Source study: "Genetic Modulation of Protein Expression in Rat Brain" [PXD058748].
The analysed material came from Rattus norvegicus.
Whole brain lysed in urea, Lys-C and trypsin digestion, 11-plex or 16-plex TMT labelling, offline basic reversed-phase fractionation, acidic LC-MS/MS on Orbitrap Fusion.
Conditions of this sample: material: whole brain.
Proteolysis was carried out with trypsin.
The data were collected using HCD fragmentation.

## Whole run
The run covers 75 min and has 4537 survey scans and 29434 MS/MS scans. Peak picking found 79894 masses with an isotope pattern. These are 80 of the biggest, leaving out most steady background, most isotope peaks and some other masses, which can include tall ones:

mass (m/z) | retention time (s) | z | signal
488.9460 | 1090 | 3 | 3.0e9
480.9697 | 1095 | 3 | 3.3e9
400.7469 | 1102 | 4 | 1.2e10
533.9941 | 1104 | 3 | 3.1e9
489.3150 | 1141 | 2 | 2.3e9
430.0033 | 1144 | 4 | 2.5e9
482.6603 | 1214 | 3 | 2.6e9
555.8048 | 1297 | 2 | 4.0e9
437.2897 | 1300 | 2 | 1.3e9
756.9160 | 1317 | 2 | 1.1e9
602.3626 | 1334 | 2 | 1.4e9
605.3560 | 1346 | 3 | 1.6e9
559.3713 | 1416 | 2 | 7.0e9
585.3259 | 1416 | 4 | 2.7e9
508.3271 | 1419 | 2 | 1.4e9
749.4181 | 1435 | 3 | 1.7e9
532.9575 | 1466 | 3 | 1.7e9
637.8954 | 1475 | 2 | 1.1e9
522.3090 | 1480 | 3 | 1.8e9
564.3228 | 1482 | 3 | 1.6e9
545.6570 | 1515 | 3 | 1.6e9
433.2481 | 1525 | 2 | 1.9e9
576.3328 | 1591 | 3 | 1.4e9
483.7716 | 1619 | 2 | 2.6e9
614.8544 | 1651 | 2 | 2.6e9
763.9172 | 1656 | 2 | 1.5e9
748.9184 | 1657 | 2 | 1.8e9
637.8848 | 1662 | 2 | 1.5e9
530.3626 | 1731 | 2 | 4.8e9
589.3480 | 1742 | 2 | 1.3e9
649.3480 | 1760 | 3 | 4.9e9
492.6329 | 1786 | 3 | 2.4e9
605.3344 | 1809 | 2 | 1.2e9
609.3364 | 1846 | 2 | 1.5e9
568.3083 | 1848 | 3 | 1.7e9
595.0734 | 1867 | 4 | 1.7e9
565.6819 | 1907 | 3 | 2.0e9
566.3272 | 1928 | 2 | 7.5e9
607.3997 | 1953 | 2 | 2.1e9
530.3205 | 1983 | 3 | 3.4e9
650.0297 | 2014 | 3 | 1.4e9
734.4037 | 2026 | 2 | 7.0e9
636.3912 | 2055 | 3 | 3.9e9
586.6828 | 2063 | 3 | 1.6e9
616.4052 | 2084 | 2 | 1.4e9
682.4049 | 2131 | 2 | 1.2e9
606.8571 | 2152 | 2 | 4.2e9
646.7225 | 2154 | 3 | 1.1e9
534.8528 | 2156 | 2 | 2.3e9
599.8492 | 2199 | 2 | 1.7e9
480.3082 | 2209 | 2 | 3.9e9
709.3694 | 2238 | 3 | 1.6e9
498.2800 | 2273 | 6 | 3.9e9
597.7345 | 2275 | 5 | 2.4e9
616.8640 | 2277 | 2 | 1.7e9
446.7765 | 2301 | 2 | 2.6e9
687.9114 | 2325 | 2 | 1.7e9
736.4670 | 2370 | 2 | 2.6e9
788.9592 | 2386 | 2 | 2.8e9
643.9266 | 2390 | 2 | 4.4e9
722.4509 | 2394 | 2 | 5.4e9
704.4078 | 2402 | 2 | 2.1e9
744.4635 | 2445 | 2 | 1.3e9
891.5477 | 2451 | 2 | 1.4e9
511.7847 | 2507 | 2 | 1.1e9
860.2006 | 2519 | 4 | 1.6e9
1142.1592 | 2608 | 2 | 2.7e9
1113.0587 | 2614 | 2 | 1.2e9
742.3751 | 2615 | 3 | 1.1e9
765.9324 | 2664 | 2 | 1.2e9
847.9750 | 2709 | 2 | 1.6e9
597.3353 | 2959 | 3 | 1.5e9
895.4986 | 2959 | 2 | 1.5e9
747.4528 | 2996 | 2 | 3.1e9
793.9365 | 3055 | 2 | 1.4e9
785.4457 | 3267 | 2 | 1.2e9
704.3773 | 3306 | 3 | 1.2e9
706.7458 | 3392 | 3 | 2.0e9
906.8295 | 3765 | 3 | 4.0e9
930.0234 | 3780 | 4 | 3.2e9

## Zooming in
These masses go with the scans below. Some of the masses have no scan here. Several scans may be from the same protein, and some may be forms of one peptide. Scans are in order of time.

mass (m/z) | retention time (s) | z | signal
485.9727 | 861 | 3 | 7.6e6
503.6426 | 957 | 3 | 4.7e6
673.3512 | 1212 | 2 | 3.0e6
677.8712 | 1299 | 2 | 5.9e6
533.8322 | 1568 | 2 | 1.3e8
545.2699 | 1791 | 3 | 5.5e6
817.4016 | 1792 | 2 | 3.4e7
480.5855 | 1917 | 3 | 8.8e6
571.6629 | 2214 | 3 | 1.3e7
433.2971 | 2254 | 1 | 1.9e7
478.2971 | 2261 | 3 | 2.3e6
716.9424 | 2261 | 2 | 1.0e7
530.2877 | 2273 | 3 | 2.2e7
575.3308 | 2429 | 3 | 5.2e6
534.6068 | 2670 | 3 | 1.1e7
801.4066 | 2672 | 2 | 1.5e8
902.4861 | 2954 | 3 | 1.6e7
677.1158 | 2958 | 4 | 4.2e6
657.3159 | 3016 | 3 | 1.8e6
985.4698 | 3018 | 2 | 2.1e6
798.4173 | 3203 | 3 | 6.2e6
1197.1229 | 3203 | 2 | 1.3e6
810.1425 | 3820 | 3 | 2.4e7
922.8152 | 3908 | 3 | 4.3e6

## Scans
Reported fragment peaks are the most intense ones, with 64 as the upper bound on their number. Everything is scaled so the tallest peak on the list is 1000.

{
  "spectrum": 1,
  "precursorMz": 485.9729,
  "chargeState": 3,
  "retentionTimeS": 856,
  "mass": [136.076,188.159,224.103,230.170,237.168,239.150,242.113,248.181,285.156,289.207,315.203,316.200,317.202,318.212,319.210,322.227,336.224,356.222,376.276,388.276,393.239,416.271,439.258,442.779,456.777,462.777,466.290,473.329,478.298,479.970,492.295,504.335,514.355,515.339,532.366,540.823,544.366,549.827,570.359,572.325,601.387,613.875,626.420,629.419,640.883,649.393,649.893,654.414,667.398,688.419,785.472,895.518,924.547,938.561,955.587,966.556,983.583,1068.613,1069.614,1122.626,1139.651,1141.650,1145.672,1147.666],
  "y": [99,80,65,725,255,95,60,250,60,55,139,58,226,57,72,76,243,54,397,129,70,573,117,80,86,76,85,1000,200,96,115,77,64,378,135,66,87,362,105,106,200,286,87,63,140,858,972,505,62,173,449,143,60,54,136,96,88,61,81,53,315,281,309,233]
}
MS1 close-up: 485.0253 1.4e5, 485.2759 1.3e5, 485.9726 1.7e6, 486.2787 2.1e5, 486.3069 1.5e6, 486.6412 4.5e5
Annotated peaks: y_2 at 473.329 | whole tag at 230.170 | b_2 at 416.271 | b_4-NH3 at 654.414 | y_6 at 785.472 | y_1 at 376.276 | b_3 at 515.339 | y_2++ at 237.168 | b_4++ at 336.224 | b_1 at 317.202 | y_4 at 601.387 | y_5 at 688.419 | b_7-NH3 at 895.518 | a_8 at 955.587 | a_2 at 388.276 | b_8++ at 492.295 | y_9++ at 570.359 | p-H2O+++ at 479.970 | b_8-NH3 at 966.556 | b_8 at 983.583 | y_3 at 544.366 | b_7++ at 456.777 | y_7-NH3++ at 462.777 | y_6++ at 393.239 | b_9++ at 540.823 | int PSG-H2O at 224.103 | int PSG at 242.113 | y_7-NH3 at 924.547 | a_1 at 289.207
Call: [TMT6plex]-SVVRPSGAPK[TMT6plex]
Est. probability: 99%
Protein: G1 to S phase transition 2 (Gspt2, A0A096MJE3)

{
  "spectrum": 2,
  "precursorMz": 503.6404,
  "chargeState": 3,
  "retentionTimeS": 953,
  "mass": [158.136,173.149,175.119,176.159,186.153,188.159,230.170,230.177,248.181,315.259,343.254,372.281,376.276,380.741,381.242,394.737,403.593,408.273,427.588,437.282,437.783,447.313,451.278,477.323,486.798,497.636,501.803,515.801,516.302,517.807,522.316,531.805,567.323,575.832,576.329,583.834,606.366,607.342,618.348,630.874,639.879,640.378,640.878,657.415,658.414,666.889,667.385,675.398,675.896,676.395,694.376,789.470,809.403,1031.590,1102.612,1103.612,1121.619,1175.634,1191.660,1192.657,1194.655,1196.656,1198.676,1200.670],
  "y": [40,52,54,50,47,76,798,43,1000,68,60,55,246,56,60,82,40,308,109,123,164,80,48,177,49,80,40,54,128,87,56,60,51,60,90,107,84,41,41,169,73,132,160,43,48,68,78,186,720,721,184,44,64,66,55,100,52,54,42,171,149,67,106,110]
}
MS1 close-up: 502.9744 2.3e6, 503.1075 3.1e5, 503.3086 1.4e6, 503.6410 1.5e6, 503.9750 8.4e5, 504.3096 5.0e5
Annotated peaks: whole tag at 230.170 | b_3++ at 408.273 | y_1 at 376.276 | y_4 at 694.376 | y_6++ at 583.834 | y_2 at 447.313 | p-H2O+++ at 497.636 | a_1 at 315.259 | y_5 at 809.403 | b_5++ at 531.805 | b_1 at 343.254 | b_6++ at 567.323 | y_3 at 607.342
Call: [TMT6plex]-IK[TMT6plex]DSC[Carbamidomethyl]AK[TMT6plex]
Est. probability: 99%
Protein: Sorting nexin-5 (Snx5, B1H267)

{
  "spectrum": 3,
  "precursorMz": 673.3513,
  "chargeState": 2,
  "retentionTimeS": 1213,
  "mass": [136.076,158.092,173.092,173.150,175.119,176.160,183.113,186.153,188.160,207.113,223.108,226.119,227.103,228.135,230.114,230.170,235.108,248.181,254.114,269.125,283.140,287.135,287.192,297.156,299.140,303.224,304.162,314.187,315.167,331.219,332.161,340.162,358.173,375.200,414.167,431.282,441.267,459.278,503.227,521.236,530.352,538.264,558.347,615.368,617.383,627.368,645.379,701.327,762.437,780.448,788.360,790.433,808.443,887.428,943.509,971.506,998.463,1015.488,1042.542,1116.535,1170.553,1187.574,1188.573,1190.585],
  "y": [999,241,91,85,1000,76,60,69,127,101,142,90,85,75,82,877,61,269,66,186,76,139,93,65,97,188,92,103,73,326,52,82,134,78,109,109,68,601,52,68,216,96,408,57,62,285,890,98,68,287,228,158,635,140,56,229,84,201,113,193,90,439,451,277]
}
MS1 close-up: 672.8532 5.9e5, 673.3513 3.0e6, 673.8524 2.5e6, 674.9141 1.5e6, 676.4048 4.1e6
Annotated peaks: y_1 at 175.119 | immonium Y at 136.076 | b_4 at 645.379 | whole tag at 230.170 | b_5 at 808.443 | b_2 at 459.278 | b_3 at 558.347 | b_1 at 331.219 | a_5 at 780.448 | b_4-H2O at 627.368 | y_1-NH3 at 158.092 | b_6 at 971.506 | y_6 at 788.360 | a_3 at 530.352 | y_8 at 1015.488 | a_1 at 303.224 | b_5-H2O at 790.433 | y_7 at 887.428 | y_2-NH3 at 287.135 | y_3-NH3 at 358.173 | b_7 at 1042.542 | a_2 at 431.282 | int SYY at 414.167 | int YA-CO at 207.113 | y_5 at 701.327 | y_4 at 538.264 | y_2 at 304.162 | y_8-NH3 at 998.463 | y_3 at 375.200 | int QV at 228.135 | int QVS at 315.167 | y_4-NH3 at 521.236 | b_2-H2O at 441.267 | int QVS-H2O at 297.156 | a_4 at 617.383 | int YA at 235.108 | a_6 at 943.509
Call: [TMT6plex]-TQVSYYAER
Est. probability: 99%
Protein: Inositol polyphosphate-4-phosphatase type I A (Inpp4a, Q62784)

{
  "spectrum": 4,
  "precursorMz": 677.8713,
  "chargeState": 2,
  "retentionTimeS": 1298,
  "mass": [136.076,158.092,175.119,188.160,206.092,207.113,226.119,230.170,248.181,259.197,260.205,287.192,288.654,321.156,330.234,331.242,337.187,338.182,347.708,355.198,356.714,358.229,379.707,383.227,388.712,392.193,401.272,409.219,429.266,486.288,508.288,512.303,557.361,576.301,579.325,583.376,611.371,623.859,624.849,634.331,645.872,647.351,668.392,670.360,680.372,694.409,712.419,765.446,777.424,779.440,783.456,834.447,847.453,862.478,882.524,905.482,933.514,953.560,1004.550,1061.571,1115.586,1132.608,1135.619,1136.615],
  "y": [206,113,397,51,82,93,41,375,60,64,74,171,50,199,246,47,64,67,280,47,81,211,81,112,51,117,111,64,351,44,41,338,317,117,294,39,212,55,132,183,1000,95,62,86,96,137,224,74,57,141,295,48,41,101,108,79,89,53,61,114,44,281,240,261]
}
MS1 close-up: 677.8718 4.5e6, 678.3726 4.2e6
Annotated peaks: p-CH4SO++ at 645.872 | y_1 at 175.119 | whole tag at 230.170 | b_3 at 429.266 | b_4-CH4SO at 512.303 | b_7-CH4SO at 783.456 | y_5 at 579.325 | a_2 at 330.234 | b_6-CH4SO at 712.419 | b_5-CH4SO at 611.371 | b_2 at 358.229 | immonium Y at 136.076 | y_2-NH3 at 321.156 | b_1 at 287.192 | y_7 at 779.440 | b_4 at 576.301 | y_3-NH3 at 392.193 | y_1-NH3 at 158.092 | a_3 at 401.272 | b_8-CH4SO at 882.524 | y_8-CH4SO at 862.478 | y_6 at 680.372 | y_9-CH4SO at 933.514 | y_2 at 338.182 | a_1 at 259.197 | y_3 at 409.219 | y_10-CH4SO at 1004.550 | b_9-CH4SO at 953.560 | y_4 at 508.288 | b_7 at 847.453
Call: [TMT6plex]-GAAM[Oxidation]VTAVAYR
Est. probability: 99%
Protein: Hexokinase-1 (Hk1, P05708) (or a close relative)

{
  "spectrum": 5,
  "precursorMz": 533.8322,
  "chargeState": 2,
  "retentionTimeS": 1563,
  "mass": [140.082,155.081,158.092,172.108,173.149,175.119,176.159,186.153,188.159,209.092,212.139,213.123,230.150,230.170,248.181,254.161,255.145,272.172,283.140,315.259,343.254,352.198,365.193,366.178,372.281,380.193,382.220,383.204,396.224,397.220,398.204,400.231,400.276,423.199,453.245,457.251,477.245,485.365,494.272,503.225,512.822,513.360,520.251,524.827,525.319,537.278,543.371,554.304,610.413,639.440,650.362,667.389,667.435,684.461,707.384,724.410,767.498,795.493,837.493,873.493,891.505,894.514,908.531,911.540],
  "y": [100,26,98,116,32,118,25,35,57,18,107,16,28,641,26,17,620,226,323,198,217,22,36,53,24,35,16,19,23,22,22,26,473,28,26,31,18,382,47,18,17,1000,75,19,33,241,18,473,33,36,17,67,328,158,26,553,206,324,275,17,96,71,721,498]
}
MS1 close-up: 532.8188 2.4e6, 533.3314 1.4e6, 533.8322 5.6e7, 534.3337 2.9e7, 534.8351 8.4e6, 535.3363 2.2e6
Annotated peaks: b_3 at 513.360 | whole tag at 230.170 | y_2-NH3 at 255.145 | y_7 at 724.410 | b_2 at 400.276 | y_5 at 554.304 | a_3 at 485.365 | b_5 at 667.435 | b_6 at 795.493 | int PGQ at 283.140 | y_5-NH3 at 537.278 | y_2 at 272.172 | b_1 at 343.254 | a_6 at 767.498 | a_1 at 315.259 | y_1 at 175.119 | y_1-NH3 at 158.092 | y_6 at 667.389 | a_5 at 639.440 | int PGQP at 380.193 | p-NH3++ at 525.319 | b_4 at 610.413 | y_4 at 457.251 | int PG at 155.081 | y_3 at 400.231 | y_7-NH3 at 707.384 | a_2 at 372.281 | int LPGQ at 396.224 | p-H2O++ at 524.827 | y_3-NH3 at 383.204 | y_6-NH3 at 650.362 | y_2-H2O at 254.161 | y_3-H2O at 382.220
Call: [TMT6plex]-LGLPGQPR
Est. probability: 99%
Protein: Mitochondrial amidoxime reducing component 2 (Mtarc2, O88994)

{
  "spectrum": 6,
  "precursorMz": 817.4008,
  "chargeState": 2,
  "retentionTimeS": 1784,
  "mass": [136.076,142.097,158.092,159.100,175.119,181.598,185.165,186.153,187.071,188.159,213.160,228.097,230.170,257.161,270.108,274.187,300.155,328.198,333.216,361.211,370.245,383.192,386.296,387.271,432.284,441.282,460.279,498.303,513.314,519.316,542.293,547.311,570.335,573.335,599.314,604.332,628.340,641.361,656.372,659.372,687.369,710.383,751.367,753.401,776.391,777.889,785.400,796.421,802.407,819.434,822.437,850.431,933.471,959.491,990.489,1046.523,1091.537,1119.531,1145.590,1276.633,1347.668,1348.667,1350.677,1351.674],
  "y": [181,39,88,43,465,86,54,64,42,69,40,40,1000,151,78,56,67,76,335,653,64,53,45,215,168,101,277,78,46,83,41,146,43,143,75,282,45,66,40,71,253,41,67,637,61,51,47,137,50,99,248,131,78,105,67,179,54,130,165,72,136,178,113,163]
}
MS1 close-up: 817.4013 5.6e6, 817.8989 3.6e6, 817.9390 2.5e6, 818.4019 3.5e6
Annotated peaks: whole tag at 230.170 | b_1 at 361.211 | y_1 at 175.119 | a_1 at 333.216 | b_4 at 604.332 | b_2 at 460.279 | b_5-CH4SO at 687.369 | y_3 at 387.271 | immonium Y at 136.076 | a_2 at 432.284 | y_2-NH3 at 257.161 | b_3 at 547.311 | y_5 at 573.335 | b_6-CH4SO at 850.431 | y_7-CH4SO at 819.434 | y_1-NH3 at 158.092 | a_3 at 519.316 | y_4-H2O at 498.303 | b_5 at 751.367 | int GEL at 300.155 | y_3-NH3 at 370.245 | y_2 at 274.187 | p-CH4SO++ at 785.400 | y_6-CH4SO at 656.372
Call: [TMT6plex]-MVSGM[Oxidation]YM[Oxidation]GELVR
Est. probability: 99%
Protein: Hexokinase-1 (Hk1, P05708)

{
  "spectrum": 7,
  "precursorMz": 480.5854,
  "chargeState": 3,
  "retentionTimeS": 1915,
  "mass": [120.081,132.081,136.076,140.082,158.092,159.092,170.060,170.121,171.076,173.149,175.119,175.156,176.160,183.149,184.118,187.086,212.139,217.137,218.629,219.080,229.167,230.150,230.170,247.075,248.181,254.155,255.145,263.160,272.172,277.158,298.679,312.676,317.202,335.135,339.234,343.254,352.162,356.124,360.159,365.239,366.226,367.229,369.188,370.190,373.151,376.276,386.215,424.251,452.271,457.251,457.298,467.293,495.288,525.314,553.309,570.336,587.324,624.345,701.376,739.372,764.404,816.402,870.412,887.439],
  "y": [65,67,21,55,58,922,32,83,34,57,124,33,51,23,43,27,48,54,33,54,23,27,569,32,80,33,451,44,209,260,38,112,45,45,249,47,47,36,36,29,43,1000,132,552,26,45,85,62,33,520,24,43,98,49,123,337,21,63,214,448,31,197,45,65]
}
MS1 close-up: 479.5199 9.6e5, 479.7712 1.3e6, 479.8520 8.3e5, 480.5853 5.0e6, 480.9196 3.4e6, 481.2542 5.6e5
Annotated peaks: b_1 at 367.229 | immonium W at 159.092 | whole tag at 230.170 | b_4++ at 370.190 | y_4 at 457.251 | y_2-NH3 at 255.145 | b_4 at 739.372 | y_5 at 570.336 | b_2++ at 277.158 | a_1 at 339.234 | y_6 at 701.376 | y_2 at 272.172 | y_7 at 816.402 | y_3-NH3 at 369.188 | y_1 at 175.119 | b_2 at 553.309 | b_3++ at 312.676 | y_3 at 386.215 | y_8 at 887.439 | b_3 at 624.345 | y_1-NH3 at 158.092 | int DM-CO at 219.080 | a_2 at 525.314 | b_5 at 870.412 | b_1++ at 184.118 | int DML at 360.159 | int DM at 247.075 | int WAD at 373.151
Call: [TMT6plex]-HWADMLANPR
Est. probability: 99%
Protein: Synaptotagmin-5 (Syt5, P47861)

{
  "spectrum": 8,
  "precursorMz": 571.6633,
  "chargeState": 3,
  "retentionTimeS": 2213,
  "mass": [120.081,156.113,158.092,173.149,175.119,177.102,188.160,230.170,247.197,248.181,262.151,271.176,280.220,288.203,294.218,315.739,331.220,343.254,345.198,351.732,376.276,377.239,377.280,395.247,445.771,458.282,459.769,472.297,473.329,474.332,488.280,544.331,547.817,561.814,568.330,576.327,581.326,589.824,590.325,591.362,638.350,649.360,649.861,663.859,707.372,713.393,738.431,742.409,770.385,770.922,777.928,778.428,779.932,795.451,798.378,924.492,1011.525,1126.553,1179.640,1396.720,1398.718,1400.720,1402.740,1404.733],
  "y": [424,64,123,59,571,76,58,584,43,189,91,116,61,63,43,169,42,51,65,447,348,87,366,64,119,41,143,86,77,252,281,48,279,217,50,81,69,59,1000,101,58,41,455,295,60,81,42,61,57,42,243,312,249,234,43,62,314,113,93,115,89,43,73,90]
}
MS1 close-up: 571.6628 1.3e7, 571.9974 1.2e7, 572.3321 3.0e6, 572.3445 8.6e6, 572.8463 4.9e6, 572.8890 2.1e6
Annotated peaks: b_7++ at 590.325 | whole tag at 230.170 | y_1 at 175.119 | b_2++ at 351.732 | immonium F at 120.081 | y_9 at 1011.525 | y_7-NH3 at 778.428 | b_8++ at 663.859 | b_5++ at 488.280 | y_7 at 795.451 | b_6++ at 561.814 | b_4++ at 459.769 | y_1-NH3 at 158.092 | y_2-NH3 at 271.176 | y_10 at 1126.553 | y_5 at 591.362 | b_7 at 1179.640 | b_9++ at 713.393 | b_3++ at 395.247 | y_2 at 288.203 | y_8 at 924.492 | b_1++ at 294.218 | y_6 at 738.431
Call: [TMT6plex]-K[TMT6plex]DSEGFGFVLR
Est. probability: 99%
Protein: SH3 and multiple ankyrin repeat domains protein 1 (Shank1, Q9WV48)

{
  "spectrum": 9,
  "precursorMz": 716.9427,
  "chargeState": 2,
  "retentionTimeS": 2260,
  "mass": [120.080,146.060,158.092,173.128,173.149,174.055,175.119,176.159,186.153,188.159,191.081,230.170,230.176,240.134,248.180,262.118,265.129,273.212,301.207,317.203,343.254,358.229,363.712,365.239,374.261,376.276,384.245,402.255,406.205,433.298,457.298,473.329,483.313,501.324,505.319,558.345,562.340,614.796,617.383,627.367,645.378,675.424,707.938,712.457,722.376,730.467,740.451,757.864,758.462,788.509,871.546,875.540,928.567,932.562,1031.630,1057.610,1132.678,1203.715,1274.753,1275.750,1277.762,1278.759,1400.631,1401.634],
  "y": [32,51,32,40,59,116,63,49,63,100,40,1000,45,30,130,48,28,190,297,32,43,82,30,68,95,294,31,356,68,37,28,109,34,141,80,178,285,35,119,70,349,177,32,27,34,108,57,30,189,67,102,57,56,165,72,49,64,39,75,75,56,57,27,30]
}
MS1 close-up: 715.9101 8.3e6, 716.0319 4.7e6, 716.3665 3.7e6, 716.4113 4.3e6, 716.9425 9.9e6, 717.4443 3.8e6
Annotated peaks: whole tag at 230.170 | b_2 at 402.255 | b_5 at 645.378 | b_1 at 301.207 | y_1 at 376.276 | y_3 at 562.340 | a_1 at 273.212 | b_6 at 758.462 | b_4 at 558.345 | y_4 at 675.424 | y_7 at 932.562 | b_3 at 501.324 | a_5 at 617.383 | a_3 at 473.329 | a_6 at 730.467 | b_7 at 871.546 | a_2 at 374.261 | y_2 at 505.319 | y_8 at 1031.630 | b_5-H2O at 627.367 | y_5 at 788.509 | y_9 at 1132.678 | b_6-H2O at 740.451 | y_6 at 875.540 | b_8 at 928.567 | b_9 at 1057.610 | b_3-H2O at 483.313 | p-H2O++ at 707.938 | b_2-H2O at 384.245
Call: [TMT6plex]-ATVGSLLGEK[TMT6plex]
Est. probability: 99%
Protein: HEAT repeat containing 5B (Heatr5b, A0ABK0LGW6)

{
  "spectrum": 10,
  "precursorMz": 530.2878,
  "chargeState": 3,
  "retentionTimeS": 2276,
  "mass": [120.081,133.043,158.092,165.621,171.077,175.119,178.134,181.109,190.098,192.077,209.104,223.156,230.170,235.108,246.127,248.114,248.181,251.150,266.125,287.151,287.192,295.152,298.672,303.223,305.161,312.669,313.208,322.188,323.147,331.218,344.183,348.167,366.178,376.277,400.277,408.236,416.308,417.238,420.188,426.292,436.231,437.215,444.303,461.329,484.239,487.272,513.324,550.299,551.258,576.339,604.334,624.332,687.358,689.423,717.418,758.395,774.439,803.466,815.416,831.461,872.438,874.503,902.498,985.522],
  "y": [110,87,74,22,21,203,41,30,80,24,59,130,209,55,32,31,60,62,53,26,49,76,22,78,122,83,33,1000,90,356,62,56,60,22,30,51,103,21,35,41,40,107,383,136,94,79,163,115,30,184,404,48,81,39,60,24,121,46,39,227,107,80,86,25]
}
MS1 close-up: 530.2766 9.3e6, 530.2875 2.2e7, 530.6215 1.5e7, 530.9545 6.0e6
Annotated peaks: y_2 at 322.188 | b_3 at 604.334 | b_2 at 444.303 | b_1 at 331.218 | b_6 at 831.461 | whole tag at 230.170 | y_1 at 175.119 | a_3 at 576.339 | int HI-CO at 223.156 | y_2-NH3 at 305.161 | b_5 at 774.439 | y_4 at 550.299 | immonium F at 120.081 | y_3 at 437.215 | y_8 at 872.438 | a_2 at 416.308 | int GGAH at 323.147 | immonium C(cam) at 133.043 | b_7 at 902.498 | y_5 at 687.358 | a_7 at 874.503 | a_1 at 303.223 | y_1-NH3 at 158.092 | y_5++ at 344.183 | int HI at 251.150 | int HID at 366.178 | b_4 at 717.418 | int AH at 209.104 | int GAH at 266.125 | a_6 at 803.466 | b_2-H2O at 426.292 | a_4 at 689.423 | y_7 at 815.416 | y_3-NH3 at 420.188 | int AH-CO at 181.109 | y_9 at 985.522 | y_6 at 758.395
Call: [TMT6plex]-TLC[Carbamidomethyl]LGGAHIDFR
Est. probability: 99%
Protein: SH3 and multiple ankyrin repeat domains protein 1 (Shank1, Q9WV48)

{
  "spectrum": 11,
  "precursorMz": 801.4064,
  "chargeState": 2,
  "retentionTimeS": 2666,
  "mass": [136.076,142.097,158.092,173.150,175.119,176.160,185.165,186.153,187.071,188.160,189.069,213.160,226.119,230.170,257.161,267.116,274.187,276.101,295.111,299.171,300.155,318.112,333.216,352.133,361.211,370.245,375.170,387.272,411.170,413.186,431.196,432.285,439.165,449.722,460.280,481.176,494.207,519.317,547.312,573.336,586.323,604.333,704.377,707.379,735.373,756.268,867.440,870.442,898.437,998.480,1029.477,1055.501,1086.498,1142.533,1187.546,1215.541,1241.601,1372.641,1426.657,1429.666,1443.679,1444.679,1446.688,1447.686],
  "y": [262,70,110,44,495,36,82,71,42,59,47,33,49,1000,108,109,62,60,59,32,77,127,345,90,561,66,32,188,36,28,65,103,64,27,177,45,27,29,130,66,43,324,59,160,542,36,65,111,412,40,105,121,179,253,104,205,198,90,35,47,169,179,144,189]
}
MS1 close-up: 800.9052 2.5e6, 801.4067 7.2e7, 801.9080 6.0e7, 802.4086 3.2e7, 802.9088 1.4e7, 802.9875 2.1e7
Relative to scan 6, the neutral mass is about 31.99 Da lighter. Recurring here: that scan's b_1, b_2, b_3, b_4, y_1, y_2, y_3 and y_5.
Annotated peaks: whole tag at 230.170 | b_1 at 361.211 | b_5 at 735.373 | y_1 at 175.119 | b_6 at 898.437 | a_1 at 333.216 | b_4 at 604.333 | immonium Y at 136.076 | y_10 at 1142.533 | b_9 at 1215.541 | y_11 at 1241.601 | y_3 at 387.272 | b_8 at 1086.498 | b_2 at 460.280 | a_5 at 707.379 | b_3 at 547.312 | int MGE at 318.112 | y_9 at 1055.501 | a_6 at 870.442 | y_1-NH3 at 158.092 | int MY-CO at 267.116 | y_2-NH3 at 257.161 | b_7 at 1029.477 | a_9 at 1187.546 | a_2 at 432.285 | int GMY at 352.133 | int LV-CO at 185.165 | int GEL at 300.155 | y_3-NH3 at 370.245 | y_5 at 573.336 | y_7 at 867.440 | int MGEL at 431.196 | int SGMY at 439.165 | y_2 at 274.187 | int SGM at 276.101 | y_6 at 704.377 | int MY at 295.111 | int GM at 189.069 | int YMGE at 481.176 | b_4-H2O at 586.323 | int GE at 187.071 | y_8 at 998.480 | int LV at 213.160 | int VSGM at 375.170 | a_3 at 519.317
Call: [TMT6plex]-MVSGMYMGELVR
Est. probability: 99%
Protein: Hexokinase-1 (Hk1, P05708)

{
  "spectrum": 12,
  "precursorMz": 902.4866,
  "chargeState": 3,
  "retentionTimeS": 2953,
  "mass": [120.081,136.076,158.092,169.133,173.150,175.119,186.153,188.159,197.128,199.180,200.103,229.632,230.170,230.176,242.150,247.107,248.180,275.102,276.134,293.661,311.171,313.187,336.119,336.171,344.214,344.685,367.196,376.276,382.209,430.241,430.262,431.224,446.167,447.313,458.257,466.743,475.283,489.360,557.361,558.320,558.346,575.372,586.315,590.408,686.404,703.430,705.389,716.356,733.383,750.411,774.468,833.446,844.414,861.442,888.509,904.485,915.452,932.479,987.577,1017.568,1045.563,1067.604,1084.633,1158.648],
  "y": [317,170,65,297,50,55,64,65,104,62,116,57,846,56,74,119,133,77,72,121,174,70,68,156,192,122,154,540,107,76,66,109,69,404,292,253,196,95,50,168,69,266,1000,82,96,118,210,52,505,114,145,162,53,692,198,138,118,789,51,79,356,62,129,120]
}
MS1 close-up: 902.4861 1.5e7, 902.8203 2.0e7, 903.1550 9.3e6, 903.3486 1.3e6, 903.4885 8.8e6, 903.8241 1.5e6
Annotated peaks: b_3 at 586.315 | whole tag at 230.170 | b_6 at 932.479 | b_5 at 861.442 | y_1 at 376.276 | b_4 at 733.383 | y_2 at 447.313 | b_7 at 1045.563 | immonium F at 120.081 | int PV-CO at 169.133 | b_2 at 458.257 | y_3 at 575.372 | a_4 at 705.389 | y_6 at 888.509 | b_1 at 344.214 | int PVN at 311.171 | immonium Y at 136.076 | a_3 at 558.320 | a_5 at 833.446 | y_5 at 774.468 | a_6 at 904.485 | y_8 at 1084.633 | b_8 at 1158.648 | y_4 at 703.430 | b_6-NH3 at 915.452 | int QA at 200.103 | int PVNA at 382.209 | int PV at 197.128 | y_4-NH3 at 686.404 | a_7 at 1017.568 | int LQ at 242.150 | int QF at 276.134 | int QAL at 313.187 | y_3-NH3 at 558.346 | int YGD at 336.119 | a_2 at 430.262 | y_8-NH3 at 1067.604 | b_5-NH3 at 844.414 | b_4-NH3 at 716.356 | y_7 at 987.577 | y_3-H2O at 557.361
Call: [TMT6plex]-NNQFQALLQYGDPVNAQQAK[TMT6plex]
Est. probability: 99%
Protein: Polypyrimidine tract-binding protein 2 (Ptbp2, Q66H20)

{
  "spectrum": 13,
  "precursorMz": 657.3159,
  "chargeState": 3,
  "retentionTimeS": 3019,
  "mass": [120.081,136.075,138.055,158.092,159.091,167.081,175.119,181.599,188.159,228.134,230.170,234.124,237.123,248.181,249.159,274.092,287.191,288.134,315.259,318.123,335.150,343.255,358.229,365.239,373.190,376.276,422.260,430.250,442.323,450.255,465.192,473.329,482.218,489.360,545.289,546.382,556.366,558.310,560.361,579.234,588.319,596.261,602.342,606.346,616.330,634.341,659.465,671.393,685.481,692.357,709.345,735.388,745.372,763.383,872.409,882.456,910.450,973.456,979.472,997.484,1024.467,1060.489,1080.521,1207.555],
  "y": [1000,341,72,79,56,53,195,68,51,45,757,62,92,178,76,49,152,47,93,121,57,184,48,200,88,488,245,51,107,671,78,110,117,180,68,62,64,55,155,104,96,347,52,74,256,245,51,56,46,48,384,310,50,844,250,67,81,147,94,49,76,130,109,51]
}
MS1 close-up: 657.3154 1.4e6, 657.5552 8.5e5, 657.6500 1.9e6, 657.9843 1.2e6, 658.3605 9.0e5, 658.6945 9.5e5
Annotated peaks: immonium F at 120.081 | b_5 at 763.383 | whole tag at 230.170 | b_2 at 450.255 | y_5 at 709.345 | y_4 at 596.261 | immonium Y at 136.075 | a_5 at 735.388 | b_4-H2O at 616.330 | y_6 at 872.409 | a_2 at 422.260 | b_4 at 634.341 | y_1 at 175.119 | b_1 at 287.191 | y_7 at 973.456 | y_8 at 1060.489 | y_2-NH3 at 318.123 | y_3 at 482.218 | b_8-H2O at 1080.521 | y_4-NH3 at 579.234 | b_7-H2O at 979.472 | b_6 at 910.450 | y_1-NH3 at 158.092 | y_3-NH3 at 465.192 | a_4 at 606.346 | a_6 at 882.456 | y_2 at 335.150 | y_9 at 1207.555 | b_5-H2O at 745.372 | b_7 at 997.484 | int LN at 228.134
Call: [TMT6plex]-GYPSEFSTYLNFC[Carbamidomethyl]R
Est. probability: 99%
Protein: non-specific serine/threonine protein kinase (Csnk1e, Q99PS2)

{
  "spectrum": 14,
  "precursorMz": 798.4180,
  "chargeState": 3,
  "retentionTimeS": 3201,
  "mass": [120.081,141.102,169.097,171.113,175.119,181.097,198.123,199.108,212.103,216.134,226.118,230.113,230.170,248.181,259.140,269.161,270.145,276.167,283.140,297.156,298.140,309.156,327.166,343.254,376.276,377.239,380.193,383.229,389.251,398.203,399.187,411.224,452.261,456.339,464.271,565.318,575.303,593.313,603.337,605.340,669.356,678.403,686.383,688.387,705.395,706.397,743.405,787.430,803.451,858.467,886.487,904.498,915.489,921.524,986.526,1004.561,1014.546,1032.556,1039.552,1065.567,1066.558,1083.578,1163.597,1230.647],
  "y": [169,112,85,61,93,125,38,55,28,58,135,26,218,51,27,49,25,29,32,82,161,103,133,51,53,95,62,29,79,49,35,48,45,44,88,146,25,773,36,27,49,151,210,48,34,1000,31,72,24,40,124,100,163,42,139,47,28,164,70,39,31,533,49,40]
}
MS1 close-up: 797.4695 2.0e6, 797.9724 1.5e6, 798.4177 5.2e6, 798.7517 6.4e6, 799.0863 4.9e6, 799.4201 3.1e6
Annotated peaks: b_4 at 706.397 | b_3 at 593.313 | y_11 at 1083.578 | whole tag at 230.170 | y_6 at 686.383 | immonium F at 120.081 | b_7 at 1032.556 | y_9 at 915.489 | int PAE at 298.140 | a_4 at 678.403 | a_3 at 565.318 | y_10 at 986.526 | int PAG at 226.118 | int PTQ at 327.166 | int PT-H2O at 181.097 | b_6-H2O at 886.487 | int PA-CO at 141.102 | int PTQ-H2O at 309.156 | b_6 at 904.498 | b_1 at 377.239 | y_1 at 175.119 | b_2 at 464.271 | int PA at 169.097 | int PAGA at 297.156 | y_3 at 389.251 | y_7 at 787.430 | int PT-CO at 171.113 | int PT at 199.108 | b_8 at 1163.597 | y_6-NH3 at 669.356 | int PAGAT at 398.203 | int PAEI at 411.224 | b_4-H2O at 688.387 | a_7 at 1004.561 | y_12 at 1230.647 | y_8 at 858.467 | y_11-H2O at 1065.567 | int TPAE at 399.187 | y_11-NH3 at 1066.558 | y_2 at 276.167 | b_7-H2O at 1014.546 | int TQ-H2O at 212.103 | y_2-NH3 at 259.140 | int TQ at 230.113 | int ATP at 270.145 | b_3-H2O at 575.303 | b_5 at 803.451
Call: [TMT6plex]-FSELPTQMFPAGATPAEITR
Est. probability: 99%
Protein: Protein AAR2 homolog (Aar2, A0A0G2K0P7)

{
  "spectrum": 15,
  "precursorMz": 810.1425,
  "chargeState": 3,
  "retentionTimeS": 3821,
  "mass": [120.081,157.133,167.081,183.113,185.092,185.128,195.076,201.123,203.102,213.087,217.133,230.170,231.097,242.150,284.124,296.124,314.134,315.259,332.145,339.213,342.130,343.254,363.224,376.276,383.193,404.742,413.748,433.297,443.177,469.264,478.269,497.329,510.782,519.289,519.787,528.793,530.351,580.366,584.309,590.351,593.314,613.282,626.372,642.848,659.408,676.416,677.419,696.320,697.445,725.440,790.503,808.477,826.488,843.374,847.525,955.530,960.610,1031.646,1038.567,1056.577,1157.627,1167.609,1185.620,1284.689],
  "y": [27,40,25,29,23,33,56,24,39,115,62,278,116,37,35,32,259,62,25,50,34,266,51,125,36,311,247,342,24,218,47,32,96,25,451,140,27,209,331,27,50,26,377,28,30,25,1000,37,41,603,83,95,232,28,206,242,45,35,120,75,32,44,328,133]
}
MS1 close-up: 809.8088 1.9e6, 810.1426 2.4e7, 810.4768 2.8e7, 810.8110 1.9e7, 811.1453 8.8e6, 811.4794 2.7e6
Annotated peaks: y_4 at 677.419 | b_5 at 725.440 | b_4 at 626.372 | y_2 at 433.297 | b_9 at 1185.620 | whole tag at 230.170 | b_1 at 343.254 | int TET-H2O at 314.134 | b_7 at 955.530 | b_6 at 826.488 | y_3 at 580.366 | y_6 at 847.525 | b_10 at 1284.689 | y_1 at 376.276 | b_8-H2O at 1038.567 | int TE at 231.097 | int TE-H2O at 213.087 | b_6-H2O at 808.477 | y_5 at 790.503 | b_8 at 1056.577 | a_1 at 315.259 | y_4++ at 339.213 | y_7 at 960.610 | b_9-H2O at 1167.609 | a_5 at 697.445 | int IA-CO at 157.133 | int TE-CO at 203.102 | int ALG at 242.150 | int PGEV at 383.193 | int PGE at 284.124 | y_8 at 1031.646 | int IA at 185.128 | b_3 at 497.329 | a_9 at 1157.627 | y_4-H2O at 659.408 | int VT-H2O at 183.113 | immonium F at 120.081 | int PGEVTE at 613.282 | int TET at 332.145 | int VT at 201.123
Call: [TMT6plex]-LPGEVTETEVIALGLPFGK[TMT6plex]
Est. probability: 99%
Protein: Polypyrimidine tract-binding protein 2 (Ptbp2, Q66H20)

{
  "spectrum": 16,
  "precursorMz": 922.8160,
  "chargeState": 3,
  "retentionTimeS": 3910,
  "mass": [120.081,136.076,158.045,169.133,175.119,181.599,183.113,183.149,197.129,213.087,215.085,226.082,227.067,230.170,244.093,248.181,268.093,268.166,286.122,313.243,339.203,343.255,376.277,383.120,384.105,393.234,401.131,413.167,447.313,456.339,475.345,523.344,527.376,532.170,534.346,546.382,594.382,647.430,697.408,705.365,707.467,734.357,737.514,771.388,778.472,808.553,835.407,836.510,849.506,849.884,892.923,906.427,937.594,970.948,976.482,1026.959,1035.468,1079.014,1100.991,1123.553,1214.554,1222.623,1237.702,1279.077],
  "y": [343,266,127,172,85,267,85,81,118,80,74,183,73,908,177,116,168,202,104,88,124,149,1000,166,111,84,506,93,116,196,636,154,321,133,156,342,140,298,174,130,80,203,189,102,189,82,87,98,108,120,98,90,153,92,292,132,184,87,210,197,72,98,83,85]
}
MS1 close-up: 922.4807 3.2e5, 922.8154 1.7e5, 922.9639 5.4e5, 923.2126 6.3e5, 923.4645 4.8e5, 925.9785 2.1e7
Annotated peaks: y_1 at 376.277 | whole tag at 230.170 | immonium F at 120.081 | b_6 at 976.482 | immonium Y at 136.076 | b_4 at 734.357 | b_7 at 1123.553 | y_4 at 697.408 | y_3 at 534.346 | y_2 at 447.313 | b_8 at 1222.623 | b_1 at 393.234
Call: [TMT6plex]-YPEDLEFVYETVQNIYSAK[TMT6plex]
Est. probability: 98%
Protein: F-box only protein 21 (Predicted) (Fbxo21, A6J1M6)

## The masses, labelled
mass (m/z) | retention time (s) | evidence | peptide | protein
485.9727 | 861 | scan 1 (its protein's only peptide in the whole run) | [TMT6plex]-SVVRPSGAPK[TMT6plex] | Gspt2 (rests on one peptide)
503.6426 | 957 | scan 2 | [TMT6plex]-IK[TMT6plex]DSC[Carbamidomethyl]AK[TMT6plex] | Snx5
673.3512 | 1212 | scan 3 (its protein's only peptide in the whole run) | [TMT6plex]-TQVSYYAER | Inpp4a (rests on one peptide)
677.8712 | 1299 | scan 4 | [TMT6plex]-GAAM[Oxidation]VTAVAYR | Hk1 (or a close relative)
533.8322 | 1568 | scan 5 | [TMT6plex]-LGLPGQPR | Mtarc2
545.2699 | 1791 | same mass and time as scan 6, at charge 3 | [TMT6plex]-MVSGM[Oxidation]YM[Oxidation]GELVR | Hk1
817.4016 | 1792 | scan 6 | [TMT6plex]-MVSGM[Oxidation]YM[Oxidation]GELVR | Hk1
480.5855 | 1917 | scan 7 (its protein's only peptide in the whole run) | [TMT6plex]-HWADMLANPR | Syt5 (rests on one peptide)
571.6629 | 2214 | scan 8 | [TMT6plex]-K[TMT6plex]DSEGFGFVLR | Shank1
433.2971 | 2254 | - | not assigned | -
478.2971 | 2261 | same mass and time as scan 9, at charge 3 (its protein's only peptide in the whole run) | [TMT6plex]-ATVGSLLGEK[TMT6plex] | Heatr5b (rests on one peptide)
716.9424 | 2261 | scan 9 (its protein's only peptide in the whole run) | [TMT6plex]-ATVGSLLGEK[TMT6plex] | Heatr5b (rests on one peptide)
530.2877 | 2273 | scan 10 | [TMT6plex]-TLC[Carbamidomethyl]LGGAHIDFR | Shank1
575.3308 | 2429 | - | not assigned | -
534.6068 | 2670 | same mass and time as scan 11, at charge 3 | [TMT6plex]-MVSGMYMGELVR | Hk1
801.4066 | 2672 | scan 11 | [TMT6plex]-MVSGMYMGELVR | Hk1
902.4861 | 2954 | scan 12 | [TMT6plex]-NNQFQALLQYGDPVNAQQAK[TMT6plex] | Ptbp2
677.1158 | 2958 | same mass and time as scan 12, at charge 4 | [TMT6plex]-NNQFQALLQYGDPVNAQQAK[TMT6plex] | Ptbp2
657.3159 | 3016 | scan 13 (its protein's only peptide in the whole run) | [TMT6plex]-GYPSEFSTYLNFC[Carbamidomethyl]R | Csnk1e (rests on one peptide)
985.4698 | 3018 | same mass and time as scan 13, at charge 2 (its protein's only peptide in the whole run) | [TMT6plex]-GYPSEFSTYLNFC[Carbamidomethyl]R | Csnk1e (rests on one peptide)
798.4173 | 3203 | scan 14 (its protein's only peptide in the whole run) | [TMT6plex]-FSELPTQMFPAGATPAEITR | Aar2 (rests on one peptide)
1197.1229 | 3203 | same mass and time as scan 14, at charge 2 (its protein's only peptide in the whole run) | [TMT6plex]-FSELPTQMFPAGATPAEITR | Aar2 (rests on one peptide)
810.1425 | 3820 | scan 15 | [TMT6plex]-LPGEVTETEVIALGLPFGK[TMT6plex] | Ptbp2
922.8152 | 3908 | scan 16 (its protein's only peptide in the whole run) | [TMT6plex]-YPEDLEFVYETVQNIYSAK[TMT6plex] | Fbxo21 (rests on one peptide)

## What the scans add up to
- Scans 4, 6 and 11: 2 peptides of Hexokinase-1 (Hk1, P05708). These scans cover residues 296-307 and 452-462 of its 918 residues. 1 of the peptides could also come from a close relative.
- Scans 8 and 10: 2 peptides of SH3 and multiple ankyrin repeat domains protein 1 (Shank1, Q9WV48). These scans cover residues 232-243 and 669-679 of its 2167 residues.
- Scans 12 and 15: 2 peptides of Polypyrimidine tract-binding protein 2 (Ptbp2, Q66H20). These scans cover residues 66-84 and 216-235 of its 531 residues.